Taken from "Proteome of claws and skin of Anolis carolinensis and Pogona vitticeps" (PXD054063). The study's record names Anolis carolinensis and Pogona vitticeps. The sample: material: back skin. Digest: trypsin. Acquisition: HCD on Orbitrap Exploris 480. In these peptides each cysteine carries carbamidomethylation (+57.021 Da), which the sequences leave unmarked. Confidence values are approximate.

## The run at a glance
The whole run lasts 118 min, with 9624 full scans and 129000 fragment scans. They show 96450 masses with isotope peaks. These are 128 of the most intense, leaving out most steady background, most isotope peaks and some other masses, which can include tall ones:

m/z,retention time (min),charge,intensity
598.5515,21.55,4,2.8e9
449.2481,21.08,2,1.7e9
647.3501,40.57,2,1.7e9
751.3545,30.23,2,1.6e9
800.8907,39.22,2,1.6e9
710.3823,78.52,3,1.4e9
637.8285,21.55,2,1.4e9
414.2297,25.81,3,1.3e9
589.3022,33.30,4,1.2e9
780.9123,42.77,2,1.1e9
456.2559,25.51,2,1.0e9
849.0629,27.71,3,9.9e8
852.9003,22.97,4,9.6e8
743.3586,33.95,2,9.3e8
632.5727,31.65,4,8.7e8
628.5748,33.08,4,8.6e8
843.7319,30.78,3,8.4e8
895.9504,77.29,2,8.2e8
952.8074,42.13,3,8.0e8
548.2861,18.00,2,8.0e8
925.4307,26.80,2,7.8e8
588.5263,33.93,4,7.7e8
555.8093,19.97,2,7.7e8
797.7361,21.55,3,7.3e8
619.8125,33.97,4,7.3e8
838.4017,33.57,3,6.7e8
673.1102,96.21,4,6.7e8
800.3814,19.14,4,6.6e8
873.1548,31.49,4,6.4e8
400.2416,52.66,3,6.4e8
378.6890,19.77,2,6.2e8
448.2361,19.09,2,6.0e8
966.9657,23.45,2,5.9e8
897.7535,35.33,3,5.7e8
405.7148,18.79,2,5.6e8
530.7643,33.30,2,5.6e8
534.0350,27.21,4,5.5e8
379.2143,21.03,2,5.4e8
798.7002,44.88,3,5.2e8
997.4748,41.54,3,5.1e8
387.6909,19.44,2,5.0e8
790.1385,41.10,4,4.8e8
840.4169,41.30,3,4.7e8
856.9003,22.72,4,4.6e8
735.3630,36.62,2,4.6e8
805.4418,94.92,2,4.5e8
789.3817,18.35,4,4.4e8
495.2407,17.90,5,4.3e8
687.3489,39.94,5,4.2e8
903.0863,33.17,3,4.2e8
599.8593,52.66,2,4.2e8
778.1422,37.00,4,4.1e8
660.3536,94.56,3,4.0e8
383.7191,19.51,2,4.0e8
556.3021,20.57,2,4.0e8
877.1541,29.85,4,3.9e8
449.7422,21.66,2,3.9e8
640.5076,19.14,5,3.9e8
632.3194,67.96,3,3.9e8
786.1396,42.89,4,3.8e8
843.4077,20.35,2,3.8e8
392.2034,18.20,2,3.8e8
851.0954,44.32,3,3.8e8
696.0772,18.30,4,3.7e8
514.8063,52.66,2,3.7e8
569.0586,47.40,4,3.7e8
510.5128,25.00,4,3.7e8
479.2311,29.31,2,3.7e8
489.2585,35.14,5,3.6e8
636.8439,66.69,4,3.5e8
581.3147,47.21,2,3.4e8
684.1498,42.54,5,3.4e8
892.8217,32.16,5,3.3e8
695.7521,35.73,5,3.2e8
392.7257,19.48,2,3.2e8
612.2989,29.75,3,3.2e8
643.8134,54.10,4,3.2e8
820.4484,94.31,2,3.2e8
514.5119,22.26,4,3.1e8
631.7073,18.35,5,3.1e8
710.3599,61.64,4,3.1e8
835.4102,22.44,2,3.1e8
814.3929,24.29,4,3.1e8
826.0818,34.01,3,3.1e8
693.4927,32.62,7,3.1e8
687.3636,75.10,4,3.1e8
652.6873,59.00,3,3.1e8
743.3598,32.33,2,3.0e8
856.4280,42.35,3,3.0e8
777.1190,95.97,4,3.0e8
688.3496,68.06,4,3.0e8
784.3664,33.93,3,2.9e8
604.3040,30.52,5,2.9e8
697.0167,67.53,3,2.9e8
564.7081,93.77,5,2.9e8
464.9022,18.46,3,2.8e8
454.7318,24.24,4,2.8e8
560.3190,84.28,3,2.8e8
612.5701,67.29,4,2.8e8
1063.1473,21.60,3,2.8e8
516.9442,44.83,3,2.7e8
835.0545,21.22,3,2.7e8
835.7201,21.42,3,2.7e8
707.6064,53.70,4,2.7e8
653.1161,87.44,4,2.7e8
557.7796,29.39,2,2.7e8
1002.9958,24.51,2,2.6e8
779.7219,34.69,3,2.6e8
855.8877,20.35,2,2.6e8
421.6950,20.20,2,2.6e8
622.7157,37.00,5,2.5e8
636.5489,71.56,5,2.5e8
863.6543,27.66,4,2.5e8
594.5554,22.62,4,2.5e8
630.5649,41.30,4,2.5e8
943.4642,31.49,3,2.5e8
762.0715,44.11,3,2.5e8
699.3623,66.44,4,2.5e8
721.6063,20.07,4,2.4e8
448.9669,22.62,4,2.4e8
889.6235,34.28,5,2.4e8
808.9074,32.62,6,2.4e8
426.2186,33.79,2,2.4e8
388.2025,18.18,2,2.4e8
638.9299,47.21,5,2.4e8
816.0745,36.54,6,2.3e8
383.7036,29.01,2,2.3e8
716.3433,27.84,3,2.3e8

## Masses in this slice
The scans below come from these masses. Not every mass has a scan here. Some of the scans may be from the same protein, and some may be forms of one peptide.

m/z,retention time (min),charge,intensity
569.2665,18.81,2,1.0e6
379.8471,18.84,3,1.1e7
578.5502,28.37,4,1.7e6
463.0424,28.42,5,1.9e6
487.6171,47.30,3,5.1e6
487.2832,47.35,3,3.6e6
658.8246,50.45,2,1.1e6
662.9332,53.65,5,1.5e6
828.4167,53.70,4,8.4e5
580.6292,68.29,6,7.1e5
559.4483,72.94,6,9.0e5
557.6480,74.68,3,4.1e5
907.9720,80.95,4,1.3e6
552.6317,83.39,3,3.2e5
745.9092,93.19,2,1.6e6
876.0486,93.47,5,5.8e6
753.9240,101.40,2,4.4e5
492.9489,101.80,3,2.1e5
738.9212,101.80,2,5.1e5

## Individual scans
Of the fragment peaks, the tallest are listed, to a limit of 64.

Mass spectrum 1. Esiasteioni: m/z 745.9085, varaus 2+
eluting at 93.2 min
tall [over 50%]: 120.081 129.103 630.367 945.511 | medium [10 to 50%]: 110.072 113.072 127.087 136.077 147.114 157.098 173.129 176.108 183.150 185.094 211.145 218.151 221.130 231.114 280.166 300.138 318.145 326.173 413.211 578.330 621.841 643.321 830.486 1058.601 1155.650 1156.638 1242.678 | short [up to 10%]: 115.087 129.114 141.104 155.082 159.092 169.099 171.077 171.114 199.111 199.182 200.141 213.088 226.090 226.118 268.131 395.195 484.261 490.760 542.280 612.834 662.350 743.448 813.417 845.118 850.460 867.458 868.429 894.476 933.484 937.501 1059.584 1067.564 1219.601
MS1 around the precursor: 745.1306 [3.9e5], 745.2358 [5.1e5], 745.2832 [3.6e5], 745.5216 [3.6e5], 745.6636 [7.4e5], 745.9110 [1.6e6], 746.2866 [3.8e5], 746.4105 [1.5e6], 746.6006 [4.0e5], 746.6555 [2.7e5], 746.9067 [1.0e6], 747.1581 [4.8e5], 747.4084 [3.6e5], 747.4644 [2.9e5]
Matches:
#1 FTSPIDSIPMALAK, tentative, 45%
#2 FTSPIDSLPMALAK, tentative, 45%
Source protein: Nebulin isoform X1 (NEB, A0ABM5F1Q5)
Assigned peaks for the first candidate: y1 147.114 | y2 218.151 | y6 630.367 | y7 743.448 | y8 830.486 | y9 945.511 | y10 1058.601 | y11 1155.650 | y11^2+ 578.330 | y12 1242.678 | y12^2+ 621.841 | y1-H2O 129.103 | y2-H2O 200.141 | y12-H2O^2+ 612.834 | b2-H2O 231.114 | b3-H2O 318.145 | b6-H2O 643.321 | a2 221.130 | int(SP-CO) 157.098 | int(PI-CO) 183.150 | int(SP) 185.094 | int(PI) 211.145 | int(PMA) 300.138 | int(PID) 326.173 | int(PMALA) 484.261 | imm. F 120.081

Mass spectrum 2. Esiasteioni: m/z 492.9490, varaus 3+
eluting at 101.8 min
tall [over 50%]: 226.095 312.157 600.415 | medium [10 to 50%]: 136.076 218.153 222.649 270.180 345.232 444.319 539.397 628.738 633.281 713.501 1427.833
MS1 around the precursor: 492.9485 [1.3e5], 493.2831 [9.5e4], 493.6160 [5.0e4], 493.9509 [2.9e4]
Matches:
#1 YASPVDMLGVLLAK, fairly confident, 90%
Source protein: Nebulin isoform X1 (NEB, A0ABM5F1Q5)
Assigned peaks: y2 218.153 | y4 444.319 | y6 600.415 | y7 713.501 | int(PVD) 312.157 | imm. Y 136.076

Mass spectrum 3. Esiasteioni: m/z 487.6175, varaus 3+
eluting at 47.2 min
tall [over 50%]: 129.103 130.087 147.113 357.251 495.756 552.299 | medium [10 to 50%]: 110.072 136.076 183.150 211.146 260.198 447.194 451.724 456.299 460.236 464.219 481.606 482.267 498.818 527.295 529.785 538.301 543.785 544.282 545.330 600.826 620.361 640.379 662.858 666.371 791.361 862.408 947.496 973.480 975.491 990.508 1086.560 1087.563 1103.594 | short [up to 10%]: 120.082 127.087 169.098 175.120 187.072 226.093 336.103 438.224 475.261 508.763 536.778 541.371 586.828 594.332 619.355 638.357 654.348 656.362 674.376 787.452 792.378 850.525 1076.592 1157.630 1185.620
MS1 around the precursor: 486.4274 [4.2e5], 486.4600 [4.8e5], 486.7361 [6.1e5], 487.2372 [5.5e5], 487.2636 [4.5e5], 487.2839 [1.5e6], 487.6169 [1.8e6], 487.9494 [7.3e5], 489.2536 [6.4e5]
Matches:
#1 KGYDLRADAIPIK picked at isotope +1, confident, 99%
Source protein: Nebulin isoform X1 (NEB, A0ABM5F1Q5)
Assigned peaks: y1 147.113 | y2 260.198 | y3 357.251 | y5 541.371 | y9^2+ 498.818 | y12^2+ 666.371 | b4 464.219 | b8^2+ 460.236 | b9 990.508 | b9^2+ 495.756 | b10 1103.594 | b10^2+ 552.299 | b11^2+ 600.826 | y1-H2O 129.103 | y1-NH3 130.087 | b2-NH3 169.098 | b4-NH3 447.194 | b8-NH3^2+ 451.724 | b9-NH3 973.480 | b10-NH3 1086.560 | b10-NH3^2+ 543.785 | prec-NH3^3+ 481.606 | int(IP-CO) 183.150 | int(AD) 187.072 | int(IP) 211.146 | imm. Y 136.076 | b10-NH3^2+ M+1 544.282 | b10-NH3 M+1 1087.563

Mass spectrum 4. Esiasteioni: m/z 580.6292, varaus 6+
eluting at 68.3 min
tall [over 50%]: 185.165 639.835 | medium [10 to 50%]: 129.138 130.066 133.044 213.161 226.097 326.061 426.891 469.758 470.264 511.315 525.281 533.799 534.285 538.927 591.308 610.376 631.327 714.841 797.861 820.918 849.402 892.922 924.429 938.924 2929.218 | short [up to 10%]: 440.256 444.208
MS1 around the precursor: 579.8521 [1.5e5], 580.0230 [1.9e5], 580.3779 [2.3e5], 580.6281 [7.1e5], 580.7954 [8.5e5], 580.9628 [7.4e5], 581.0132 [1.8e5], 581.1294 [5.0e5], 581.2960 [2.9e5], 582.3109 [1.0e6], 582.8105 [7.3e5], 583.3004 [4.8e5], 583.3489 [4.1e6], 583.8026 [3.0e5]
Matches:
#1 LVSEVDYRHYLHQWTCLPDQNDVVHARK, fairly confident, 90%
Source protein: Nebulin isoform X1 (NEB, A0ABM5F1Q5)
Assigned peaks: y4 511.315 | y5 610.376 | y8^2+ 469.758 | y9^2+ 533.799 | y10^2+ 591.308 | y11^2+ 639.835 | y11^3+ 426.891 | b2 213.161 | b13^2+ 820.918 | y9-NH3^2+ 525.281 | y11-NH3^2+ 631.327 | a2 185.165 | imm. C(cam) 133.044

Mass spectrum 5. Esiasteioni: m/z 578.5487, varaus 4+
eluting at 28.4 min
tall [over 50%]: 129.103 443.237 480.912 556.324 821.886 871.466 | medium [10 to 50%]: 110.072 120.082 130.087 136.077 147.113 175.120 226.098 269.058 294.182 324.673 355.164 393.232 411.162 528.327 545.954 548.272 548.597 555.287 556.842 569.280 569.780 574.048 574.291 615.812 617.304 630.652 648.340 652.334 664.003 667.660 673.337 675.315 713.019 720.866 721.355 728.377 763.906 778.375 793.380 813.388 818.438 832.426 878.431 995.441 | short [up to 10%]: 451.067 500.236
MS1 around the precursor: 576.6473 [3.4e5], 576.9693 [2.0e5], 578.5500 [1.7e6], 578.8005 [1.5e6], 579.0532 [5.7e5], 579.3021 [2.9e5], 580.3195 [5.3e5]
Matches:
#1 RASQILSDHAYRQHPEQFK, confident, 99%
Source protein: Nebulin isoform X1 (NEB, A0ABM5F1Q5)
Assigned peaks: y1 147.113 | y2 294.182 | y5 648.340 | y5^2+ 324.673 | y10^2+ 652.334 | y11^2+ 720.866 | y11^3+ 480.912 | y12^2+ 778.375 | y13^2+ 821.886 | y13^3+ 548.272 | y14^2+ 878.431 | b4 443.237 | b5 556.324 | b8 871.466 | b13^2+ 763.906 | b14^2+ 832.426 | b14^3+ 555.287 | b16^3+ 630.652 | b17^3+ 673.337 | y1-H2O 129.103 | y1-NH3 130.087 | y13-NH3^2+ 813.388 | a5 528.327 | prec-H2O^4+ 574.048 | prec-NH3^4+ 574.291 | int(PEQ) 355.164 | int(SDHA) 411.162 | imm. H 110.072 | imm. F 120.082 | imm. Y 136.077

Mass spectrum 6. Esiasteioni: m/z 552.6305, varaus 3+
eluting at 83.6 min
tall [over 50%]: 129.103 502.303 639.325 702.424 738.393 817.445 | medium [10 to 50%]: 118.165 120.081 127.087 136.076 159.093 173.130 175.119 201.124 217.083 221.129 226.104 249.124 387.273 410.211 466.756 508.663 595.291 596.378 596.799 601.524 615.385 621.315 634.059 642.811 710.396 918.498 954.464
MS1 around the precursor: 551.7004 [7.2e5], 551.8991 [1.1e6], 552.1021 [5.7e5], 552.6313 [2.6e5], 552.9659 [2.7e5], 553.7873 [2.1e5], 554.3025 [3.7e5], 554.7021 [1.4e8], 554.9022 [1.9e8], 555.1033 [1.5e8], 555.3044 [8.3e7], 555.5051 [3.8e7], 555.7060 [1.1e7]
Matches:
#1 FRFTSVTDSLDLVR, confident, 99%
Source protein: Nebulin isoform X1 (NEB, A0ABM5F1Q5)
Assigned peaks: y1 175.119 | y3 387.273 | y4 502.303 | y5 615.385 | y6 702.424 | y7 817.445 | y8 918.498 | b5 639.325 | b6 738.393 | b8 954.464 | b5-H2O 621.315 | a6 710.396 | int(VT-CO) 173.130 | int(VT) 201.124 | int(TD) 217.083 | int(FT-CO) 221.129 | int(FT) 249.124 | imm. F 120.081

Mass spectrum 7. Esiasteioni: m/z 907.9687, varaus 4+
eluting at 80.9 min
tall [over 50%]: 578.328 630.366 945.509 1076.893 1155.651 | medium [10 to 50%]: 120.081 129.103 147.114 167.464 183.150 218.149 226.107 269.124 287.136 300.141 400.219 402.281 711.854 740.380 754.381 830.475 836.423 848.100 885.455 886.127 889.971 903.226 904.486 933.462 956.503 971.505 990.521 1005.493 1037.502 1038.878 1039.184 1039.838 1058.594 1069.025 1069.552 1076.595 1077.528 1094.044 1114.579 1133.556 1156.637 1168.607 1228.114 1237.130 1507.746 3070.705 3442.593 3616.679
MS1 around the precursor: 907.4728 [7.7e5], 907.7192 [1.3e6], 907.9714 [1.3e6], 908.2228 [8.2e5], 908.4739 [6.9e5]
Matches:
#1 ASQILSDHAYRQHPEQFKFTSPIDSLPMALAK picked at isotope +2, leaning, 65%
#2 ASQILSDHAYRQHPEQ(deam)FKFTSPIDSLPMALAK picked at isotope +1, doubtful, 25%
Source protein: Nebulin isoform X1 (NEB, A0ABM5F1Q5)
Assigned peaks for the first candidate: y1 147.114 | y2 218.149 | y6 630.366 | y8 830.475 | y9 945.509 | y10 1058.594 | y11 1155.651 | y11^2+ 578.328 | y25^3+ 971.505 | b3 287.136 | b4 400.219 | b13 1507.746 | b13^2+ 754.381 | b18^2+ 1069.025 | y1-H2O 129.103 | b3-H2O 269.124 | b19-H2O^2+ 1133.556 | b21-NH3^2+ 1228.114 | int(PMA) 300.141 | imm. F 120.081

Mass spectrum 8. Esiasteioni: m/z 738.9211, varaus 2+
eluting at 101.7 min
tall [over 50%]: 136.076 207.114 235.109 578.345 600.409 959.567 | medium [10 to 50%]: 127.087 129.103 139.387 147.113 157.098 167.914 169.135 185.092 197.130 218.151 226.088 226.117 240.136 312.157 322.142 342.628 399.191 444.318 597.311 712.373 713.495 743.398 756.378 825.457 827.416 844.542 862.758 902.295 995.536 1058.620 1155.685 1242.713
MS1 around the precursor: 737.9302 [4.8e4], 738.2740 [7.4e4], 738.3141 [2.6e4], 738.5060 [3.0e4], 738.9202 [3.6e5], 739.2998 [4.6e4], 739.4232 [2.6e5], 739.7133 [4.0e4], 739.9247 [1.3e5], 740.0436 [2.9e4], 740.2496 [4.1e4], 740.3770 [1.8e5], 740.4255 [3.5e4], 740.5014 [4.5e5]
The same neutral mass as scan 2, at another charge and at about the same time. The peaks in common include scan 2's y2, y4, y6 and y7.
Matches:
#1 YASPVDMLGVLLAK, fairly confident, 90%
Source protein: Nebulin isoform X1 (NEB, A0ABM5F1Q5)
Assigned peaks: y1 147.113 | y2 218.151 | y4 444.318 | y6 600.409 | y7 713.495 | y8 844.542 | y9 959.567 | y10 1058.620 | y11 1155.685 | y11^2+ 578.345 | y12 1242.713 | b2 235.109 | b3 322.142 | y1-H2O 129.103 | a2 207.114 | int(GV) 157.098 | int(PV-CO) 169.135 | int(SP) 185.092 | int(PV) 197.130 | int(PVD) 312.157 | int(SPVD) 399.191 | imm. Y 136.076

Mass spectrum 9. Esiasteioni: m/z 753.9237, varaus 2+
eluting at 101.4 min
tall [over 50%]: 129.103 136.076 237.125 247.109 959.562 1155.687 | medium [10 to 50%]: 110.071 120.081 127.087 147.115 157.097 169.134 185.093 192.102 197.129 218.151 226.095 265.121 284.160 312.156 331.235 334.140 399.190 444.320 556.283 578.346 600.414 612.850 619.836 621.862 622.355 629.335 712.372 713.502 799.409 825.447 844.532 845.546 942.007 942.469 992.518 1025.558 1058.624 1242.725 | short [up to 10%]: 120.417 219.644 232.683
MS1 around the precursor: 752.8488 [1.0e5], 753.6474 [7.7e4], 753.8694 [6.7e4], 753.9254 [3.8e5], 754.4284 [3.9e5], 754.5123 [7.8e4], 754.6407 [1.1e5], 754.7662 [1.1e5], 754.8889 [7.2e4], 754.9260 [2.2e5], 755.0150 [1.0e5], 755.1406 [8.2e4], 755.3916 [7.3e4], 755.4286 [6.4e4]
Matches:
#1 YTSPVDMLGVLLAK, confident, 99%
Source protein: Nebulin isoform X1 (NEB, A0ABM5F1Q5)
Assigned peaks: y1 147.115 | y2 218.151 | y3 331.235 | y4 444.320 | y6 600.414 | y7 713.502 | y8 844.532 | y9 959.562 | y10 1058.624 | y11 1155.687 | y11^2+ 578.346 | y12 1242.725 | y12^2+ 621.862 | b2 265.121 | y1-H2O 129.103 | y12-H2O^2+ 612.850 | b2-H2O 247.109 | b3-H2O 334.140 | a2 237.125 | int(GV) 157.097 | int(PV-CO) 169.134 | int(SP) 185.093 | int(PV) 197.129 | int(SPV) 284.160 | int(PVD) 312.156 | int(SPVD) 399.190 | int(PVDML) 556.283 | imm. Y 136.076

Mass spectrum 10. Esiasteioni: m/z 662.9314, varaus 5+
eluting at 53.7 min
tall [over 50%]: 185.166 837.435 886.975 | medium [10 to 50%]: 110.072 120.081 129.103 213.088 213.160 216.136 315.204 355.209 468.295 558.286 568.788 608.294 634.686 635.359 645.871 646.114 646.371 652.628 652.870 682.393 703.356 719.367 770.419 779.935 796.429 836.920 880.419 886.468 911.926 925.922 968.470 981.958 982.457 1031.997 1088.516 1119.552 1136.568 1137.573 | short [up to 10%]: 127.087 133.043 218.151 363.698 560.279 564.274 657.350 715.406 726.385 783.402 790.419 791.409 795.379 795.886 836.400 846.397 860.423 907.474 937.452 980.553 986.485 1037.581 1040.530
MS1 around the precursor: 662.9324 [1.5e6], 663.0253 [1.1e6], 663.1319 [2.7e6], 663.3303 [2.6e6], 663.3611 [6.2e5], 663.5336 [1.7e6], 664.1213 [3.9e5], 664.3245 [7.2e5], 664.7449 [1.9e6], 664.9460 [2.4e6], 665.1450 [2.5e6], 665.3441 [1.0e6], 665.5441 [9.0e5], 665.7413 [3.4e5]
Matches:
#1 LVSEVDYRHHLHQWTCLPDQNDVIHAK, fairly confident, 90%
Source protein: Nebulin isoform X1 (NEB, A0ABM5F1Q5)
Assigned peaks: y2 218.151 | y3 355.209 | y4 468.295 | y6 682.393 | y7 796.429 | y10 1136.568 | y10^2+ 568.788 | b2 213.160 | y1-H2O 129.103 | y8-NH3 907.474 | y10-NH3 1119.552 | y10-NH3^2+ 560.279 | a2 185.166 | imm. H 110.072 | imm. C(cam) 133.043 | y10 M+1 1137.573

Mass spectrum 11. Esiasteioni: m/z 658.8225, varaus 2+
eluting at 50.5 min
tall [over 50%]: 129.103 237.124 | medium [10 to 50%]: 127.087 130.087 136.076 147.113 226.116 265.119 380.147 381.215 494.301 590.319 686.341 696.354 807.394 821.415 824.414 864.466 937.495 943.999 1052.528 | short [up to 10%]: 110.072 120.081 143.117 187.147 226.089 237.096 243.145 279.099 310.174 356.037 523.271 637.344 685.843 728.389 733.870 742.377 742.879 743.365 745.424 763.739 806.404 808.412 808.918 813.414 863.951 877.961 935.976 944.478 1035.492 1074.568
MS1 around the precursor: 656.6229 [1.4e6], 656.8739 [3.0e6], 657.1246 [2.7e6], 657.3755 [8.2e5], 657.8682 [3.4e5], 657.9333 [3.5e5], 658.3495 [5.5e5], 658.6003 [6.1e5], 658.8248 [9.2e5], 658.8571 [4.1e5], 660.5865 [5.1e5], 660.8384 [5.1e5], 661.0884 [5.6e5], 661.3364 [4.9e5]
Matches:
#1 TYDLQSDIAYK, confident, 99%
Source protein: Nebulin isoform X1 (NEB, A0ABM5F1Q5)
Assigned peaks: y1 147.113 | y2 310.174 | y3 381.215 | y4 494.301 | y6 696.354 | y7 824.414 | y8 937.495 | y9 1052.528 | b2 265.119 | b3 380.147 | y1-H2O 129.103 | y1-NH3 130.087 | y7-H2O 806.404 | y7-NH3 807.394 | y9-NH3 1035.492 | a2 237.124 | int(YD) 279.099 | imm. Y 136.076

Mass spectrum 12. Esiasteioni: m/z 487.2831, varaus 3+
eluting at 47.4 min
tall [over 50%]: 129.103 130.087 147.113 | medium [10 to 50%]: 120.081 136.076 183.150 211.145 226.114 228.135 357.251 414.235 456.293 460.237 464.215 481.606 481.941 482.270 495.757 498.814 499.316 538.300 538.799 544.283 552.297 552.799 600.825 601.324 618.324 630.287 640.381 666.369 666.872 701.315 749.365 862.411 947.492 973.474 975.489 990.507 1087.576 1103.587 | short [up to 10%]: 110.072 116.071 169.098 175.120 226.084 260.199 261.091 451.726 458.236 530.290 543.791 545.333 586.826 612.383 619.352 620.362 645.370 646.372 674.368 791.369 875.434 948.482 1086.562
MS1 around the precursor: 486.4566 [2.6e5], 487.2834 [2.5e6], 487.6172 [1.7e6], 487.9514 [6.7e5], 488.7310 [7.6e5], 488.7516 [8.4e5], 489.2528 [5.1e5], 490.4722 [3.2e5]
Matches:
#1 KGYDLRADAIPIK, confident, 99%
Source protein: Nebulin isoform X1 (NEB, A0ABM5F1Q5)
Assigned peaks: y1 147.113 | y2 260.199 | y3 357.251 | y9^2+ 498.814 | y12^2+ 666.369 | b4 464.215 | b8^2+ 460.237 | b9 990.507 | b9^2+ 495.757 | b10 1103.587 | b10^2+ 552.297 | b11^2+ 600.825 | y1-H2O 129.103 | y1-NH3 130.087 | b2-NH3 169.098 | b8-NH3^2+ 451.726 | b9-NH3 973.474 | b10-NH3 1086.562 | prec-NH3^3+ 481.606 | imm. Y 136.076 | prec-NH3^3+ M+1 481.941 | prec-NH3^3+ M+2 482.270 | y9^2+ M+1 499.316 | b10^2+ M+1 552.799 | b11^2+ M+1 601.324 | y12^2+ M+1 666.872

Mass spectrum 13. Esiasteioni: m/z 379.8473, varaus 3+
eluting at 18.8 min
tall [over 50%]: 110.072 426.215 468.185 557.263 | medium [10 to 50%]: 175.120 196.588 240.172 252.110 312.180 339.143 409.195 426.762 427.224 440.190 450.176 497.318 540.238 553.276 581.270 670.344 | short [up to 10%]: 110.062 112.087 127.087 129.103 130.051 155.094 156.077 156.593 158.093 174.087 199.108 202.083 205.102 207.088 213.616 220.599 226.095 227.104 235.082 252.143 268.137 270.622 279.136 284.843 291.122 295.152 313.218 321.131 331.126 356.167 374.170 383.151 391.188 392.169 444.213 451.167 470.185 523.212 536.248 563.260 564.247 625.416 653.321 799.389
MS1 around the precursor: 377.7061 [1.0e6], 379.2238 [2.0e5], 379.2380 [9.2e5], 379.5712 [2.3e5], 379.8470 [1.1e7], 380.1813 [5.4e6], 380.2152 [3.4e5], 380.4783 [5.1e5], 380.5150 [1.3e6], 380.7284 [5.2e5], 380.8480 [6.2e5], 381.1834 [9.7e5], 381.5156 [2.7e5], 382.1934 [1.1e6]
Matches:
#1 HNSEIMNHR, confident, 99%
Source protein: Nebulin isoform X1 (NEB, A0ABM5F1Q5)
Assigned peaks: y1 175.120 | y2 312.180 | y2^2+ 156.593 | y3^2+ 213.616 | y4 557.263 | y4^2+ 279.136 | y5 670.344 | y6 799.389 | b2 252.110 | b3 339.143 | b4 468.185 | b5 581.270 | y1-NH3 158.093 | y2-NH3 295.152 | y3-NH3 409.195 | y3-NH3^2+ 205.102 | y4-NH3 540.238 | y4-NH3^2+ 270.622 | y5-NH3 653.321 | y6-H2O^2+ 391.188 | b2-NH3 235.082 | b3-H2O 321.131 | b4-H2O 450.176 | b5-H2O 563.260 | b5-NH3 564.247 | a4 440.190 | a5 553.276 | prec-NH3^3+ 374.170 | int(NS-CO) 174.087 | int(NS) 202.083 | int(NSE) 331.126 | int(MNH) 383.151 | int(NSEI) 444.213 | imm. H 110.072 | imm. R-NH3 112.087

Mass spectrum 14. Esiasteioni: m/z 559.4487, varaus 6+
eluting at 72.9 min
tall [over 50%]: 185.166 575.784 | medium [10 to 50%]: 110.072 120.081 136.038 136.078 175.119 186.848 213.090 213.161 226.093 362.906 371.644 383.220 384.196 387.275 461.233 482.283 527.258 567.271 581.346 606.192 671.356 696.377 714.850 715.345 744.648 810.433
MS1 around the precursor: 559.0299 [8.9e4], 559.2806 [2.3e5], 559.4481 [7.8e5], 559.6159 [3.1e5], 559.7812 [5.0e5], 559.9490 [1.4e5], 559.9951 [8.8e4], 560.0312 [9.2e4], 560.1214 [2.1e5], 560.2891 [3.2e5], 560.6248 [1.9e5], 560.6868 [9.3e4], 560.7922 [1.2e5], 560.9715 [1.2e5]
Matches:
#1 LVSEVDYRHYLHQWTCLPDQNDVVHAR picked at isotope +1, fairly confident, 90%
Source protein: Nebulin isoform X1 (NEB, A0ABM5F1Q5)
Assigned peaks: y1 175.119 | y3 383.220 | y4 482.283 | y5 581.346 | y6 696.377 | y7 810.433 | y9^2+ 527.258 | y10^2+ 575.784 | y10^3+ 384.196 | b2 213.161 | y8-NH3^2+ 461.233 | y10-NH3^2+ 567.271 | a2 185.166 | imm. H 110.072 | imm. Y 136.078

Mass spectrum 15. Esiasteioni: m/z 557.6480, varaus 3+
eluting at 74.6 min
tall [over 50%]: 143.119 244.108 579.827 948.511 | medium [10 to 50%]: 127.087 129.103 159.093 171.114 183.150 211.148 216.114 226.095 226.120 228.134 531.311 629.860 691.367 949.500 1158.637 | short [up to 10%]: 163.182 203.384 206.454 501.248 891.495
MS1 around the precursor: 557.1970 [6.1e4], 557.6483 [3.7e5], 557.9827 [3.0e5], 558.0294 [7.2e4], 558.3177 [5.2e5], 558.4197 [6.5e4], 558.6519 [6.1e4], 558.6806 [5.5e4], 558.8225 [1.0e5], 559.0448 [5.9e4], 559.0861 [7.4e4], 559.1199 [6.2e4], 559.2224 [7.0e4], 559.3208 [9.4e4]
Matches:
#1 GIGWVPIGSLDTEKAK, fairly confident, 90%
Source protein: Nebulin isoform X1 (NEB, A0ABM5F1Q5)
Assigned peaks: y6 691.367 | y8 891.495 | y9 948.511 | y11 1158.637 | y11^2+ 579.827 | b2 171.114 | b3 228.134 | y1-H2O 129.103 | a2 143.119 | int(PI-CO) 183.150 | int(PI) 211.148 | int(GW-CO) 216.114 | int(GW) 244.108 | imm. W 159.093

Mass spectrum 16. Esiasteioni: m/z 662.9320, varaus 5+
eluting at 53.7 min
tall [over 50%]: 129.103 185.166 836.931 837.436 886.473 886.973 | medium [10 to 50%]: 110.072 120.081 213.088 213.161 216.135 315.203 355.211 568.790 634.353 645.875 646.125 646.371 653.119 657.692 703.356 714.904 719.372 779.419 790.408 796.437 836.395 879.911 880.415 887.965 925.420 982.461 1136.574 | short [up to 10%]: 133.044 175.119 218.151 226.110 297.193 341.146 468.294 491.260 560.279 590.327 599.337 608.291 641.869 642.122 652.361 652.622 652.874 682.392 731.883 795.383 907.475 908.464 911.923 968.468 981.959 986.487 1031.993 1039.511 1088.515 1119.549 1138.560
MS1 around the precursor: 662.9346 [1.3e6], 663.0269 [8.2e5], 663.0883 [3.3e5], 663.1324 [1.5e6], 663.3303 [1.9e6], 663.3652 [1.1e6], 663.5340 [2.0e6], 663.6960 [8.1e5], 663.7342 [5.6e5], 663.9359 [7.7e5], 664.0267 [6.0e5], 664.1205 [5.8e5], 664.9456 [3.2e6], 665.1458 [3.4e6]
The same precursor as scan 10 and at about the same time. The peaks in common include scan 10's b2, y2, y3, y4, y6, y7, y10 and y10^2+.
Matches:
#1 LVSEVDYRHHLHQWTCLPDQNDVIHAK, fairly confident, 90%
Source protein: Nebulin isoform X1 (NEB, A0ABM5F1Q5)
Assigned peaks: y2 218.151 | y3 355.211 | y4 468.294 | y6 682.392 | y7 796.437 | y10 1136.574 | y10^2+ 568.790 | b2 213.161 | y1-H2O 129.103 | y8-NH3 907.475 | y10-NH3 1119.549 | y10-NH3^2+ 560.279 | a2 185.166 | int(PDQ) 341.146 | imm. H 110.072 | imm. C(cam) 133.044
Probably mixed in: SKVDELQRQLAEVSTQR (3+, m/z 663.02): y1 175.119 | b2 216.135 | b3 315.203 | y4 491.260 | y5 590.327 | y6 719.372 | y7 790.408

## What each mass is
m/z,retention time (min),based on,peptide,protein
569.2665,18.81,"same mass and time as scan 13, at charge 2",HNSEIMNHR,NEB
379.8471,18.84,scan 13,HNSEIMNHR,NEB
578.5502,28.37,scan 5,RASQILSDHAYRQHPEQFK,NEB
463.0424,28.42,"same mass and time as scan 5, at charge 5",RASQILSDHAYRQHPEQFK,NEB
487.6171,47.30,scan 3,KGYDLRADAIPIK picked at isotope +1,NEB
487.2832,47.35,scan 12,KGYDLRADAIPIK,NEB
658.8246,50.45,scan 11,TYDLQSDIAYK,NEB
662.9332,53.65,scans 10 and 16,LVSEVDYRHHLHQWTCLPDQNDVIHAK,NEB
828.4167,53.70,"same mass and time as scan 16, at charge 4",LVSEVDYRHHLHQWTCLPDQNDVIHAK,NEB
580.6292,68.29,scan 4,LVSEVDYRHYLHQWTCLPDQNDVVHARK,NEB
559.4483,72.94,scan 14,LVSEVDYRHYLHQWTCLPDQNDVVHAR picked at isotope +1,NEB
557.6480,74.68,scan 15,GIGWVPIGSLDTEKAK,NEB
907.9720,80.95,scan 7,ASQILSDHAYRQHPEQFKFTSPIDSLPMALAK picked at isotope +2 (uncertain),NEB
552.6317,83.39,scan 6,FRFTSVTDSLDLVR,NEB
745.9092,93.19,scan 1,FTSPIDSIPMALAK (I or L uncertain),NEB
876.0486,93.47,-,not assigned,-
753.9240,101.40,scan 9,YTSPVDMLGVLLAK,NEB
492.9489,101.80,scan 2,YASPVDMLGVLLAK,NEB
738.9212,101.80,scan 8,YASPVDMLGVLLAK,NEB

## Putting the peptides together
- Scans 1, 2, 3, 4, 5, 6, 7, 8, 9, 10, 11, 12, 13, 14, 15 and 16: 13 peptides of Nebulin isoform X1 (NEB, A0ABM5F1Q5). These scans cover residues 2596-2609, 2614-2652, 2676-2717, 2764-2776, 2839-2852, 2857-2883, 2903-2918 and 2936-2949 of its 7282 residues.